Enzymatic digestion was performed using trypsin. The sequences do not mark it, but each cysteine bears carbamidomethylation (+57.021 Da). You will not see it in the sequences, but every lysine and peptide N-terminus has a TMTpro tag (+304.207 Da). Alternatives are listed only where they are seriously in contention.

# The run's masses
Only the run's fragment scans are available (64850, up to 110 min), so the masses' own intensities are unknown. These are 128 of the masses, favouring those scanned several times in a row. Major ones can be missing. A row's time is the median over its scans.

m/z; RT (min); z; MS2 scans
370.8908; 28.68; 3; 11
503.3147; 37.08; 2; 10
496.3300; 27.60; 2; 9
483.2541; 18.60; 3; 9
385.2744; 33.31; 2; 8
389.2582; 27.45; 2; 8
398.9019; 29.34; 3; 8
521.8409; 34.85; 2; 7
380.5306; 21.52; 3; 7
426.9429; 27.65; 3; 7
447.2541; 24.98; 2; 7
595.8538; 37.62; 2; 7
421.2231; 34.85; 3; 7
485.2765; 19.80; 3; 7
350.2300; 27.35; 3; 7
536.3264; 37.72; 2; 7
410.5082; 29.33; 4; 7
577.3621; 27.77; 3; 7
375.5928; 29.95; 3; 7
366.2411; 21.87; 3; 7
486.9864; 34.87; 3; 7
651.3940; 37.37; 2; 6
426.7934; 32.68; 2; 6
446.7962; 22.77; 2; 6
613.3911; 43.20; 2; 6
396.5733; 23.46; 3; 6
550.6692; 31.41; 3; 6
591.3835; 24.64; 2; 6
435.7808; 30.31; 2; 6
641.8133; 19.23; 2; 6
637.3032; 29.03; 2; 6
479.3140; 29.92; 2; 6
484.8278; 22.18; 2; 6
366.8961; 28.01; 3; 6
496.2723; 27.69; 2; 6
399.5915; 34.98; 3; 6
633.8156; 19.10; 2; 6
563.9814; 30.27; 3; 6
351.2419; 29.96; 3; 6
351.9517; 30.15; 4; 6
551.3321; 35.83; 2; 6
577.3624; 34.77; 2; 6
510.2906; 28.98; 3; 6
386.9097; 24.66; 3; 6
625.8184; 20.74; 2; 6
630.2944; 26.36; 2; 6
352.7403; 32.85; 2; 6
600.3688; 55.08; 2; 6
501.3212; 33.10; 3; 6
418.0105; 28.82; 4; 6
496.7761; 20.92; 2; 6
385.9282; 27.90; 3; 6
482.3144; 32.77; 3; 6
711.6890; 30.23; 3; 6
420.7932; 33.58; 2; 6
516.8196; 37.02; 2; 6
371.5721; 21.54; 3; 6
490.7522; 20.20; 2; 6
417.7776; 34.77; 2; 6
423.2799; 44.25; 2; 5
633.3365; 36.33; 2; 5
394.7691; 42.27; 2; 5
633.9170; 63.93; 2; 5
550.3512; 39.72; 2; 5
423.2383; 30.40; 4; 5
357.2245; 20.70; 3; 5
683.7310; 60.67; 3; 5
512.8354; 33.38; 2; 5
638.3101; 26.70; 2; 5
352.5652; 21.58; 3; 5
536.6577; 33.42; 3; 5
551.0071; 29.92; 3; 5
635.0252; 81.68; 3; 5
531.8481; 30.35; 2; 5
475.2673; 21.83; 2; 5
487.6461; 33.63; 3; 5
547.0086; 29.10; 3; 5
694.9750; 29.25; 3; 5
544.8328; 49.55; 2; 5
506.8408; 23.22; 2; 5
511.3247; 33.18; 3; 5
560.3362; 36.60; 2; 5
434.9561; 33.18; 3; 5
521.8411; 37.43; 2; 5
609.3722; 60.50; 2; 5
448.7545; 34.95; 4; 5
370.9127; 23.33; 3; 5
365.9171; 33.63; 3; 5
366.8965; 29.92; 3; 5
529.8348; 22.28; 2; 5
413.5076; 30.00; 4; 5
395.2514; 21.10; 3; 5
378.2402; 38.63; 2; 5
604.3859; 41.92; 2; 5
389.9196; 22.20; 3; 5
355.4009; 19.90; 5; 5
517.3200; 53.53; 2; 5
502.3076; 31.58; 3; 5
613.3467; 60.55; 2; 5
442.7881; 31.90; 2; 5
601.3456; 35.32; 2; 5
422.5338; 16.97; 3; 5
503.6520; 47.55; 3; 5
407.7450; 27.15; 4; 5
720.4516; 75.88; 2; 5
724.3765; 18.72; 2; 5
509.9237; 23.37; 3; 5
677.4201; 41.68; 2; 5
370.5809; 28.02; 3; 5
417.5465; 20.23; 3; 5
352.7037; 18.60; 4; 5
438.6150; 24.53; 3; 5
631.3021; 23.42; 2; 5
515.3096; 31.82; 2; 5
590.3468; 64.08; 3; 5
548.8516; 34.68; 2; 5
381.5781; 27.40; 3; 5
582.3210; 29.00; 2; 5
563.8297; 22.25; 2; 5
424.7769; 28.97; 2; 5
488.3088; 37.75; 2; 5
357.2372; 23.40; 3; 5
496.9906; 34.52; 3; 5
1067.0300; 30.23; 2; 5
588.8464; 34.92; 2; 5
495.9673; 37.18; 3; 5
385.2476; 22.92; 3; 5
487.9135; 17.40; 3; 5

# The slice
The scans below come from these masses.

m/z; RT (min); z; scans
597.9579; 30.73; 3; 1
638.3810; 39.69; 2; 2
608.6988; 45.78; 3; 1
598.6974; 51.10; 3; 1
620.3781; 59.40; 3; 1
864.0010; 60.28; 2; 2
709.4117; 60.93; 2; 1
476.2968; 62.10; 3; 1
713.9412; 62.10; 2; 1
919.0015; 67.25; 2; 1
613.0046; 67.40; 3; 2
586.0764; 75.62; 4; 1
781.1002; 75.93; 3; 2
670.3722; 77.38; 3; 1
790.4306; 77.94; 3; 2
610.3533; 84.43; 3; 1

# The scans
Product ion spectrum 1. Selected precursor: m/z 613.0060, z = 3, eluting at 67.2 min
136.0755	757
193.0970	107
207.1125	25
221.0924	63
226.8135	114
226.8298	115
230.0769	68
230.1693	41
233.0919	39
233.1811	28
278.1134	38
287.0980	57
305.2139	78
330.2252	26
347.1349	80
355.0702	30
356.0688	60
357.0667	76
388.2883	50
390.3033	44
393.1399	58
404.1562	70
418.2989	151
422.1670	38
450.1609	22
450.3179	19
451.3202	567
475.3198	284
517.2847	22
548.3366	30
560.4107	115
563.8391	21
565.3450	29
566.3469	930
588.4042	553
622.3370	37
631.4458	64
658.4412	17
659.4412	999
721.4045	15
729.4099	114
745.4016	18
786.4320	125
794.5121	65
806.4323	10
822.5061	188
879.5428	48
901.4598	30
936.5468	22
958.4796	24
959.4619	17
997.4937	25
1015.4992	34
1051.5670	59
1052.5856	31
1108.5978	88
Putative peptide: LGLAYGGDGYDK
ID confidence: 0.99
Fragment ions:
136.0755,Imm-Y
193.0970,int. YG-CO
221.0924,int. YG
230.0769,int. GGD
278.1134,int. YGG
287.0980,int. GGDG
305.2139,tag ion
390.3033,a1
393.1399,int. YGGD
418.2989,b1
451.3202,y1
475.3198,b2
548.3366,y2-H2O
560.4107,a3
566.3469,y2
588.4042,b3
631.4458,a4
659.4412,b4
729.4099,y3
786.4320,y4
794.5121,a5
822.5061,b5
901.4598,y5
936.5468,b7
958.4796,y6
997.4937,y7-H2O
1015.4992,y7
1051.5670,b8
1108.5978,b9

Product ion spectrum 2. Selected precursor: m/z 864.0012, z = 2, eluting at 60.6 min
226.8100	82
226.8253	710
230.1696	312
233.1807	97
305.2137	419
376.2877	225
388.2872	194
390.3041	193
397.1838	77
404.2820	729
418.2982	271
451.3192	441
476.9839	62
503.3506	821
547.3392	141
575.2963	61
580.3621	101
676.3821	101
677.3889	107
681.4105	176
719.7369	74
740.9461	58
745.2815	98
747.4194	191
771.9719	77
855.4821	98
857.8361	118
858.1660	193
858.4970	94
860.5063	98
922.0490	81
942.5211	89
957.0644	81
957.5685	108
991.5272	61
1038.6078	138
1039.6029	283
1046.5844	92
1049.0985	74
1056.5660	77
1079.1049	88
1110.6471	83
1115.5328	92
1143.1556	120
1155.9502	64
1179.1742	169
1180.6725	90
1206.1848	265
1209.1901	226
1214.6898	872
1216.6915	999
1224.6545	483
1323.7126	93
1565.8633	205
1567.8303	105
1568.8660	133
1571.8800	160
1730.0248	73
Putative peptide: VVPANNFTEK
ID confidence: 0.99
Fragment ions:
305.2137,tag ion
376.2877,a1
397.1838,int. PANN
404.2820,b1
451.3192,y1
503.3506,b2
580.3621,y2
681.4105,y3
855.4821,parent-NH3++
942.5211,y5
1056.5660,y6
1224.6545,y8
1323.7126,y9

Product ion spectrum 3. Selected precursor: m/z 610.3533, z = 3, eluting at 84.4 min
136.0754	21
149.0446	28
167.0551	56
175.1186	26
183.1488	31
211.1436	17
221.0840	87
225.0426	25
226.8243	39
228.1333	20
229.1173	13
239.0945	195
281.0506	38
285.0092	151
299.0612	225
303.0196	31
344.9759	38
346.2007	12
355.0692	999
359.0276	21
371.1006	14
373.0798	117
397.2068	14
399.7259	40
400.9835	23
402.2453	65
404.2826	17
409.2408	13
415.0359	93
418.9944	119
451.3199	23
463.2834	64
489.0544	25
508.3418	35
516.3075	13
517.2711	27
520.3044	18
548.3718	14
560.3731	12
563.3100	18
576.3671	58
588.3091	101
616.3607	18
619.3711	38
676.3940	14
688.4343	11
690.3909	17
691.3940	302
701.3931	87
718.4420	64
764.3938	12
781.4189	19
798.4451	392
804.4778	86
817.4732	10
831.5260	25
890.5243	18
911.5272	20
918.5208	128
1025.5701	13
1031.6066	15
Putative peptide: GTIDLNLPLADNLR
ID confidence: 0.99
Fragment ions:
175.1186,y1
397.2068,int. PLAD
399.7259,y7++
402.2453,y3
463.2834,b2
517.2711,y4
548.3718,a3
576.3671,b3
588.3091,y5
691.3940,b4
701.3931,y6
781.4189,y7-NH3
798.4451,y7
804.4778,b5
890.5243,a6
911.5272,y8
918.5208,b6
1025.5701,y9
1031.6066,b7

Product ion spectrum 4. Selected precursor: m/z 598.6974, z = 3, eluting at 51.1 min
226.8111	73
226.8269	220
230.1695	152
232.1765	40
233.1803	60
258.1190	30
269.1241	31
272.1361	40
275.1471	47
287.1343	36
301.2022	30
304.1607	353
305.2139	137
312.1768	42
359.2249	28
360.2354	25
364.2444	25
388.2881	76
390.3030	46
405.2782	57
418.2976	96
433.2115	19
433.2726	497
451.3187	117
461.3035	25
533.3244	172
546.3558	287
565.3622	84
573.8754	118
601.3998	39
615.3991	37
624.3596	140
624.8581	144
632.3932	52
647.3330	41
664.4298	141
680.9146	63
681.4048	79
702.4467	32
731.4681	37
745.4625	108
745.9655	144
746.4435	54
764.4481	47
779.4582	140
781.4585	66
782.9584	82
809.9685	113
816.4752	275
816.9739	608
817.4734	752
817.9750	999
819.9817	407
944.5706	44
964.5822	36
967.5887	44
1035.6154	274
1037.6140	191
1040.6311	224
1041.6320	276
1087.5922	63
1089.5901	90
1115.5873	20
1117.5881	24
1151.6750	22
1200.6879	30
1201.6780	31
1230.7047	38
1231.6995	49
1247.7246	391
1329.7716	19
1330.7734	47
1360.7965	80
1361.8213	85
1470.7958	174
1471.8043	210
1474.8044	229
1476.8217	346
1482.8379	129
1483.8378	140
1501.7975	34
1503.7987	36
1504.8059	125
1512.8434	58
Putative peptide: QIPAKTLEER with an M+1 precursor
ID confidence: 0.95
Fragment ions:
287.1343,y2-NH3
304.1607,y2
305.2139,tag ion
405.2782,a1
433.2726,b1
546.3558,b2
565.3622,b5-NH3++
573.8754,b5++
601.3998,int. PAK
615.3991,b6-H2O++
624.3596,y8++
624.8581,y8++ isotope
647.3330,y5
680.9146,y9++
702.4467,int. PAKT
745.4625,b8++
745.9655,b8++ isotope
944.5706,int. PAKTLE
1230.7047,y8-NH3
1231.6995,y8-NH3 isotope
1247.7246,y8
1360.7965,y9

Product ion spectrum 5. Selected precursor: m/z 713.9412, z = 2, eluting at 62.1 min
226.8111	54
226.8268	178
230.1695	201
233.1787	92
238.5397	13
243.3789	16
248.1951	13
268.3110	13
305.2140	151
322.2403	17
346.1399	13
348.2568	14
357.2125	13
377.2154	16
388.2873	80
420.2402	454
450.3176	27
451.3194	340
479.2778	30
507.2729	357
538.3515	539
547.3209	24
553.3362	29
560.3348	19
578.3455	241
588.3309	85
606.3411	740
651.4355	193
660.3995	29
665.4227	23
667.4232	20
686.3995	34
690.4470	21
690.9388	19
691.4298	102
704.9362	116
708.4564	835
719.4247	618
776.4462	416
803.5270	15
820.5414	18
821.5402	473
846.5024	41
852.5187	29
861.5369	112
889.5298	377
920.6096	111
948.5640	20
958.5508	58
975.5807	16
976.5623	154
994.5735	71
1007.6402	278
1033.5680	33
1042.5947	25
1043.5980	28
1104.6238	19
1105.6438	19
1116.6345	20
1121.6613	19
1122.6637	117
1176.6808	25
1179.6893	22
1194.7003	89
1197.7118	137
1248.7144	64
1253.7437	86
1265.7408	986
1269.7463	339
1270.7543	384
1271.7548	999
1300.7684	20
Putative peptide: DSVIGLSK
ID confidence: 0.99
Fragment ions:
305.2140,tag ion
357.2125,int. SVIG
420.2402,b1
451.3194,y1
479.2778,a2
507.2729,b2
538.3515,y2
578.3455,a3
588.3309,b3-H2O
606.3411,b3
651.4355,y3
690.4470,y4-H2O
691.4298,y4-NH3
704.9362,parent-H2O++
708.4564,y4
719.4247,b4
776.4462,b5
803.5270,y5-H2O
821.5402,y5
861.5369,a6
889.5298,b6
920.6096,y6
948.5640,a7
958.5508,b7-H2O
976.5623,b7
1007.6402,y7

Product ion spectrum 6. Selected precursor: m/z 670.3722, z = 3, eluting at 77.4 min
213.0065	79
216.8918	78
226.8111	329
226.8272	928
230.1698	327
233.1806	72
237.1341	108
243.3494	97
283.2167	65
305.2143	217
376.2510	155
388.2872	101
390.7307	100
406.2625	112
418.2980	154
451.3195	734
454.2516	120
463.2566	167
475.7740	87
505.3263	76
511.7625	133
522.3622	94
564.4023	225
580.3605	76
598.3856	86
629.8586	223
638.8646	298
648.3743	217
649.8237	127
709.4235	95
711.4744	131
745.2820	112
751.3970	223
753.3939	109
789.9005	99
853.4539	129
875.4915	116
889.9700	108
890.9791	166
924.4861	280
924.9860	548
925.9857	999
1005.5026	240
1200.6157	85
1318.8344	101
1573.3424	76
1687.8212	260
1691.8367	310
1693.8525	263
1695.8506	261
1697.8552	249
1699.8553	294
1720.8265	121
Putative peptide: TVMDRDFEFLK
ID confidence: 0.99
Fragment ions:
305.2143,tag ion
406.2625,b1
451.3195,y1
454.2516,b5++
505.3263,b2
511.7625,b6++
564.4023,y2
629.8586,y7++
649.8237,b8++
711.4744,y3
751.3970,b4
1005.5026,b6-NH3

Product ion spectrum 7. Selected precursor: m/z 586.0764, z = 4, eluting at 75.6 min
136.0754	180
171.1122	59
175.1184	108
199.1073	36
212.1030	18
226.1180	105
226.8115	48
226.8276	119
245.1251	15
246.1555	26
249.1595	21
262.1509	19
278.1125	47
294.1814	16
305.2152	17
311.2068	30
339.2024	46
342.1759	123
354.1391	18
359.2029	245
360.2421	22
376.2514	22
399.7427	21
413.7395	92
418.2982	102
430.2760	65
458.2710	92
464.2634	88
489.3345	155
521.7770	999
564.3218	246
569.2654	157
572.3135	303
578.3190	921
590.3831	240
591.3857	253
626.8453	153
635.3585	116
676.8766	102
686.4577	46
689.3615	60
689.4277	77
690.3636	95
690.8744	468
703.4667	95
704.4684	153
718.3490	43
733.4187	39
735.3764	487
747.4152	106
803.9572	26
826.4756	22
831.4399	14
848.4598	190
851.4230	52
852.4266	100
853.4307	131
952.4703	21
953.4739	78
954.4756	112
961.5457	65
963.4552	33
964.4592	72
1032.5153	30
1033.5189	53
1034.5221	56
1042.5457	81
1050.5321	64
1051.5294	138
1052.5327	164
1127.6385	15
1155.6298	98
Putative peptide: AIAEHTDLPQILYNVPSR
ID confidence: 0.99
Fragment ions:
136.0754,Imm-Y
175.1184,y1
226.1180,int. PQ
245.1251,y2-NH3
262.1509,y2
278.1125,int. YN
305.2152,tag ion
339.2024,int. LPQ
342.1759,y3-NH3
354.1391,int. HTD
359.2029,y3
376.2514,b1
413.7395,b5++
458.2710,y4
464.2634,b6++
489.3345,b2
521.7770,b7++
572.3135,y5
578.3190,b8++
626.8453,b9++
690.8744,b10++
718.3490,y6-NH3
735.3764,y6
747.4152,b11++
803.9572,b12++
826.4756,b5
831.4399,y7-NH3
848.4598,y7
961.5457,y8
1042.5457,b7
1127.6385,a8
1155.6298,b8
Probable co-eluting peptide: LATLPTYEEAIAR, charge 3, m/z 584.67; its peaks: y2 246.1555, y4 430.2760, b3 590.3831, b4 703.4667, y7 851.4230, y8 952.4703

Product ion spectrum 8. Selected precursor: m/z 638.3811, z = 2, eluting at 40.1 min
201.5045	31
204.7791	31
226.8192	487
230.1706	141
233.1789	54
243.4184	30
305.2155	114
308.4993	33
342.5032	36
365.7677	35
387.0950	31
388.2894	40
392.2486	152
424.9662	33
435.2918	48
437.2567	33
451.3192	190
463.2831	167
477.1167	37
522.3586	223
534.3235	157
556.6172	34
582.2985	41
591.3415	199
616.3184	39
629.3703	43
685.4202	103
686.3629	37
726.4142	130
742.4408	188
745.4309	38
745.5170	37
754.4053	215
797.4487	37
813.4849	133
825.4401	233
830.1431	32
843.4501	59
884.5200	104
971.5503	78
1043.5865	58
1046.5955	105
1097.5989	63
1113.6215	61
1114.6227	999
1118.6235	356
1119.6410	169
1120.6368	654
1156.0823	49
Putative peptide: SAAGYAK
ID confidence: 0.99
Fragment ions:
305.2155,tag ion
392.2486,b1
435.2918,a2
451.3192,y1
463.2831,b2
522.3586,y2
534.3235,b3
591.3415,b4
629.3703,parent-H2O++
685.4202,y3
726.4142,a5
742.4408,y4
754.4053,b5
797.4487,a6
813.4849,y5
825.4401,b6
884.5200,y6

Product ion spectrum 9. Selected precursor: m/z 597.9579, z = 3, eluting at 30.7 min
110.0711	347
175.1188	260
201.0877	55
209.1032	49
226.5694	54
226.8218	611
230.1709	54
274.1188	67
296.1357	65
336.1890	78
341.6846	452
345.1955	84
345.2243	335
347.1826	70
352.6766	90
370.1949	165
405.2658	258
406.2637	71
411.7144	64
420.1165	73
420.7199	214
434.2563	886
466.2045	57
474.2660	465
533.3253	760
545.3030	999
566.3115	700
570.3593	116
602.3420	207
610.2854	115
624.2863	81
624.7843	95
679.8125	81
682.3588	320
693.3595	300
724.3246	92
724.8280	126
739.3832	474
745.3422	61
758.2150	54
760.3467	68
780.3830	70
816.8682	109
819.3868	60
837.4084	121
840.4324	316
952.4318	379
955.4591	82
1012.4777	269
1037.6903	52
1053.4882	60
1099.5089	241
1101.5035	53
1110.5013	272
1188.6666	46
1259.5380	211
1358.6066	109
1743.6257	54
Putative peptide: EVCSGDTGHAEAVR
ID confidence: 0.99
Fragment ions:
110.0711,Imm-H
175.1188,y1
201.0877,int. AE
209.1032,int. HA
296.1357,int. TGH
341.6846,y6++
345.2243,y3
370.1949,y7++
406.2637,a1
411.7144,y8-H2O++
420.1165,int. CSGD
420.7199,y8++
434.2563,b1
474.2660,y4
533.3253,b2
545.3030,y5
624.2863,b9++
624.7843,b9++ isotope
679.8125,y13++
682.3588,y6
693.3595,b3
724.3246,b11++
724.8280,b11++ isotope
739.3832,y7
780.3830,b4
837.4084,b5
840.4324,y8
952.4318,b6
955.4591,y9
1012.4777,y10
1053.4882,b7
1099.5089,y11
1110.5013,b8
1259.5380,y12
1358.6066,y13

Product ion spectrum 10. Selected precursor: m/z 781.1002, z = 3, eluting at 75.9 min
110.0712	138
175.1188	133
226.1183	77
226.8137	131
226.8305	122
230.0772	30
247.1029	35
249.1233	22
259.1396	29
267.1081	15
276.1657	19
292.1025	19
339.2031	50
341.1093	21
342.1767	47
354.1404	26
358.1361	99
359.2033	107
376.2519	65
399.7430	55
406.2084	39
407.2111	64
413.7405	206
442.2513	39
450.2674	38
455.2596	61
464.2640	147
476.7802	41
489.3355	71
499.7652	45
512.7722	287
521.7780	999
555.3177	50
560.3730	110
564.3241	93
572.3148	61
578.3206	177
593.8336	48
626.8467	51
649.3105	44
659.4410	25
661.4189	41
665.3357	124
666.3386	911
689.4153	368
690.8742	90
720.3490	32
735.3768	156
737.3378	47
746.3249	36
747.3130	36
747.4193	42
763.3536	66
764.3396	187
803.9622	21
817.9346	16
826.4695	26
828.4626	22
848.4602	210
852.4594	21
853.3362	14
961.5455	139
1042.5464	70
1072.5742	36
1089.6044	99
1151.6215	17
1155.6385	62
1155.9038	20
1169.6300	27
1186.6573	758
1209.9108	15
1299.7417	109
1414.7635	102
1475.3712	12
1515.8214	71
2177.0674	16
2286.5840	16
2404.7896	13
Same neutral mass as scan 7, at another charge and at about the same time. Shared peaks include scan 7's b11++, b12++, y1, y3, y5, y6, y7 and y8.
Putative peptide: AIAEHTDLPQILYNVPSR
ID confidence: 0.99
Fragment ions:
110.0712,Imm-H
175.1188,y1
226.1183,int. PQ
267.1081,int. EH
339.2031,int. LPQ
342.1767,y3-NH3
354.1404,int. HTD
359.2033,y3
376.2519,b1
413.7405,b5++
455.2596,b6-H2O++
464.2640,b6++
489.3355,b2
512.7722,b7-H2O++
521.7780,b7++
560.3730,b3
572.3148,y5
578.3206,b8++
593.8336,y10++
626.8467,b9++
661.4189,a4
689.4153,b4
690.8742,b10++
735.3768,y6
747.4193,b11++
803.9622,b12++
817.9346,y14-H2O++
826.4695,b5
848.4602,y7
961.5455,y8
1042.5464,b7
1072.5742,y9-NH3
1089.6044,y9
1155.6385,b8
1169.6300,y10-NH3
1186.6573,y10
1299.7417,y11
1414.7635,y12
1515.8214,y13

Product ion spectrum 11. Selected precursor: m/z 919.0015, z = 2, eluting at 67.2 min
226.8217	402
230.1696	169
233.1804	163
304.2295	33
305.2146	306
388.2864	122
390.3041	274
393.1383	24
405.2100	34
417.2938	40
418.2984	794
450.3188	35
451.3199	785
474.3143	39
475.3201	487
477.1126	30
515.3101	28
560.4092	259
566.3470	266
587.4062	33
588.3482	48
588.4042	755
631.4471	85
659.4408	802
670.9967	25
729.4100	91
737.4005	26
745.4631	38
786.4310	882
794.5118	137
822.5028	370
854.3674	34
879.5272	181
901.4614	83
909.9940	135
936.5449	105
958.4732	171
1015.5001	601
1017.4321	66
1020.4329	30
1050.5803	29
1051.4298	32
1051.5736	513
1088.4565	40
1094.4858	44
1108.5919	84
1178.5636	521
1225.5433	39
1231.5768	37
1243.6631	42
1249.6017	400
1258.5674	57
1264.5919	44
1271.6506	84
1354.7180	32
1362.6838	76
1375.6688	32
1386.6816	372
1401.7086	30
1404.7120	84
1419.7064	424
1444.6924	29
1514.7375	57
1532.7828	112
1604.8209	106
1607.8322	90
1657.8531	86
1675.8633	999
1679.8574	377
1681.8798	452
The same neutral mass as scan 1, at another charge and at about the same time. The peaks in common include scan 1's b9, y1, y2, y3, y4, y5, y6 and y7.
Putative peptide: LGLAYGGDGYDK
ID confidence: 0.99
Fragment ions:
305.2146,tag ion
390.3041,a1
393.1383,int. YGGD
405.2100,int. GLAY
418.2984,b1
451.3199,y1
475.3201,b2
560.4092,a3
566.3470,y2
588.4042,b3
631.4471,a4
659.4408,b4
729.4100,y3
786.4310,y4
794.5118,a5
822.5028,b5
879.5272,b6
901.4614,y5
909.9940,parent-H2O++
936.5449,b7
958.4732,y6
1015.5001,y7
1051.5736,b8
1108.5919,b9
1178.5636,y8
1243.6631,a10
1249.6017,y9
1271.6506,b10
1362.6838,y10
1386.6816,b11
1401.7086,y11-H2O
1419.7064,y11

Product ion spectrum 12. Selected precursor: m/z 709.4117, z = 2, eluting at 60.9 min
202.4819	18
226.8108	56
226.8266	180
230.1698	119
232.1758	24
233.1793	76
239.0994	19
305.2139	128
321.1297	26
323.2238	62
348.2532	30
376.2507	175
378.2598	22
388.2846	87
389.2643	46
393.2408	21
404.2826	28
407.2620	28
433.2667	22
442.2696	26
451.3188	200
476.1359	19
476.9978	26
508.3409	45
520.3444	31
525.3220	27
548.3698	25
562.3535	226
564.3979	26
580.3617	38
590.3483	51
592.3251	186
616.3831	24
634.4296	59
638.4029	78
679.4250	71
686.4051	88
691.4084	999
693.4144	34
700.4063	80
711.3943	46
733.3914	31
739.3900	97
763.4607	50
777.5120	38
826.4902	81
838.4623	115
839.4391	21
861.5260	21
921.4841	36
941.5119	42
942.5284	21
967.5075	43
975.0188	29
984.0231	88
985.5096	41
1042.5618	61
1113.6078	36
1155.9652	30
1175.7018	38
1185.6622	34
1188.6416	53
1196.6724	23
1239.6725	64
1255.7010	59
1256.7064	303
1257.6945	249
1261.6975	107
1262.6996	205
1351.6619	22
Putative peptide: ATDDFIK
ID confidence: 0.50
Could also be: ATDFDIK 0.15
Two adjacent residues could be the other way round.
Fragment ions (top candidate):
305.2139,tag ion
348.2532,a1
376.2507,b1
451.3188,y1
564.3979,y2
592.3251,b3
700.4063,parent-H2O++
826.4902,y4
941.5119,y5
967.5075,b6
1042.5618,y6

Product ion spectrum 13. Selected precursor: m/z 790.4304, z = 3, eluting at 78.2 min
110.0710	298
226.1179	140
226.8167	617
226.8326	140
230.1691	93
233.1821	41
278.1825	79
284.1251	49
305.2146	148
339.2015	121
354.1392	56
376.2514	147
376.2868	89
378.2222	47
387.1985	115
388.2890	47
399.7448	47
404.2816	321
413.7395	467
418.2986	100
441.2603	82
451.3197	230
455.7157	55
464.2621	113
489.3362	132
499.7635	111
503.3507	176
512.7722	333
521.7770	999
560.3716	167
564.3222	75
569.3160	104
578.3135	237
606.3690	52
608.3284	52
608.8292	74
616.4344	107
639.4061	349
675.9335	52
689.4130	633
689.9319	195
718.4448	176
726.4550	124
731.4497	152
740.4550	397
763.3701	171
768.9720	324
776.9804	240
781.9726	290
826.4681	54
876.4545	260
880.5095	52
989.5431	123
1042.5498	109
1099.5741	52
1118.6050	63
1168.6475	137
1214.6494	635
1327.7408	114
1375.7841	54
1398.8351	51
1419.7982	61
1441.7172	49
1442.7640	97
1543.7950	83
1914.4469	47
Against scan 10, the neutral mass is about 27.99 Da heavier. The peaks in common include that scan's b3, b4, b5, b5++, b6++, b7, b7++ and b8++. Shifted by that mass: that scan's y3 to 387.1985, y6 to 763.3701, y7 to 876.4545, y8 to 989.5431, y10 to 1214.6494.
Putative peptide: AIAEHTDLPQILYNVPS(+27.99)R
ID confidence: 0.85
Fragment ions:
110.0710,Imm-H
226.1179,int. PQ
305.2146,tag ion
339.2015,int. LPQ
354.1392,int. HTD
376.2514,b1
387.1985,y3
413.7395,b5++
464.2621,b6++
489.3362,b2
512.7722,b7-H2O++
521.7770,b7++
560.3716,b3
569.3160,b8-H2O++
578.3135,b8++
689.4130,b4
763.3701,y6
826.4681,b5
876.4545,y7
989.5431,y8
1042.5498,b7
1099.5741,y9-H2O
1214.6494,y10
1327.7408,y11
1442.7640,y12
1543.7950,y13

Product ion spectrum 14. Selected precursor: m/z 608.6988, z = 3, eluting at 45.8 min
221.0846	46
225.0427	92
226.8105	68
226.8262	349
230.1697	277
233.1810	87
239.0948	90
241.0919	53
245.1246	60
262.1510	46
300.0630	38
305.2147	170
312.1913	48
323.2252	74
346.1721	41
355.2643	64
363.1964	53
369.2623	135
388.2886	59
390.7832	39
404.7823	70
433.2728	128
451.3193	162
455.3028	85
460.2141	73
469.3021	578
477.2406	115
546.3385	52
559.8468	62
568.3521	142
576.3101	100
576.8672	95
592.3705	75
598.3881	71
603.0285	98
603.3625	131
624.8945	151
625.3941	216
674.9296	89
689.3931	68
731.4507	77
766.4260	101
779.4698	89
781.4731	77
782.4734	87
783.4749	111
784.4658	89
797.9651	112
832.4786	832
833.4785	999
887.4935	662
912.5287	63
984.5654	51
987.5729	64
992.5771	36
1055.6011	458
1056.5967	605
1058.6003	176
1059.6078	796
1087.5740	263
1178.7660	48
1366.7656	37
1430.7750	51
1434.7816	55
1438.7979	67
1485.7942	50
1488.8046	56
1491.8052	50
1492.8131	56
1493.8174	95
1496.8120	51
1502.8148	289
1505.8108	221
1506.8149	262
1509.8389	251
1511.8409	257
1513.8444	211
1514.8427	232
Putative peptide: KAEPTLVNTSR
ID confidence: 0.99
Fragment ions:
245.1246,y2-NH3
262.1510,y2
305.2147,tag ion
312.1913,int. PTL
346.1721,y3-NH3
363.1964,y3
369.2623,b1++
404.7823,b2++
460.2141,y4-NH3
469.3021,b3++
477.2406,y4
568.3521,b5++
576.3101,y5
603.0285,parent-NH3+++
603.3625,parent-NH3+++ isotope
624.8945,b6++
625.3941,b6++ isotope
689.3931,y6
731.4507,b8++
887.4935,y8
1087.5740,y10

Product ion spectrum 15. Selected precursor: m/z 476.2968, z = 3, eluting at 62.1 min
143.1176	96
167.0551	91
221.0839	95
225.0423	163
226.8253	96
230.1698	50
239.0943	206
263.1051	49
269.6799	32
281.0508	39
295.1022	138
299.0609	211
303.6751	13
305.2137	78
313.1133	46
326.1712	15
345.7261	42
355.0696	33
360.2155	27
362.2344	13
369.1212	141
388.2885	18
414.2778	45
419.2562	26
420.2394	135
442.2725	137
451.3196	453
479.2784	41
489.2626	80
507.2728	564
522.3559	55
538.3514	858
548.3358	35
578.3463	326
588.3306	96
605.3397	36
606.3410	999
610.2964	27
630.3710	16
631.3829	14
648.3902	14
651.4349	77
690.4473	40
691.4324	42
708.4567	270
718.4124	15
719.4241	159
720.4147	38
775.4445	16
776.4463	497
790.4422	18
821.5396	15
Same neutral mass as scan 5, at another charge and at about the same time. Shared peaks include scan 5's b3, b4, b5, y1, y2, y3, y4 and y5.
Putative peptide: DSVIGLSK
ID confidence: 0.99
Fragment ions:
269.6799,y2++
305.2137,tag ion
345.7261,y4-H2O++
420.2394,b1
451.3196,y1
479.2784,a2
489.2626,b2-H2O
507.2728,b2
538.3514,y2
578.3463,a3
588.3306,b3-H2O
606.3410,b3
651.4349,y3
690.4473,y4-H2O
691.4324,y4-NH3
708.4567,y4
719.4241,b4
776.4463,b5
821.5396,y5

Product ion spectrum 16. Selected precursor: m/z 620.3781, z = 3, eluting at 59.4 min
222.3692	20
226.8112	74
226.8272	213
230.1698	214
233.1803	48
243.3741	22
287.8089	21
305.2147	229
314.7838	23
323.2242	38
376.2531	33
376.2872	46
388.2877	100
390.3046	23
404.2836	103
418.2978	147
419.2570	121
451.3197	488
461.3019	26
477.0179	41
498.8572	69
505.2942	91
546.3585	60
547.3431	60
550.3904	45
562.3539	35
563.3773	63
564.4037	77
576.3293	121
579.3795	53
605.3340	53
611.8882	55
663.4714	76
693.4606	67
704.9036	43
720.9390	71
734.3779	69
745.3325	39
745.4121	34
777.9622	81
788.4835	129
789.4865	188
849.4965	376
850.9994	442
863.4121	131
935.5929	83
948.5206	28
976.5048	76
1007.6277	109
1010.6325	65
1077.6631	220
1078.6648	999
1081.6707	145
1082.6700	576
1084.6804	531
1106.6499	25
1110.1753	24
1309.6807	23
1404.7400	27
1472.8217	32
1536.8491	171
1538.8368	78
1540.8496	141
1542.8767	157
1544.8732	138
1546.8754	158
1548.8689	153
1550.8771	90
Putative peptide: NWEEIKK
ID confidence: 0.90
Fragment ions:
305.2147,tag ion
419.2570,b1
451.3197,y1
498.8572,y3++
563.3773,y4++
605.3340,b2
704.9036,b6++
720.9390,y6++
734.3779,b3
976.5048,b5

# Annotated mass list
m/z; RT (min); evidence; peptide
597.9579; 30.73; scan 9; EVCSGDTGHAEAVR
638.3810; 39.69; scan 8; SAAGYAK
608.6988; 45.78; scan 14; KAEPTLVNTSR
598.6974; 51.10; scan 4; QIPAKTLEER with an M+1 precursor
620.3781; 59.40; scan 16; NWEEIKK
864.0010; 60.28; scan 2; VVPANNFTEK
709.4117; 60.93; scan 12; ATDDFIK (uncertain)
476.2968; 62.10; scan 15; DSVIGLSK
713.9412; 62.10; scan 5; DSVIGLSK
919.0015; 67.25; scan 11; LGLAYGGDGYDK
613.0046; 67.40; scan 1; LGLAYGGDGYDK
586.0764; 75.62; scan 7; AIAEHTDLPQILYNVPSR
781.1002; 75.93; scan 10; AIAEHTDLPQILYNVPSR
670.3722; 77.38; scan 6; TVMDRDFEFLK
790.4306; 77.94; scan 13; AIAEHTDLPQILYNVPS(+27.99)R
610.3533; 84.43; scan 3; GTIDLNLPLADNLR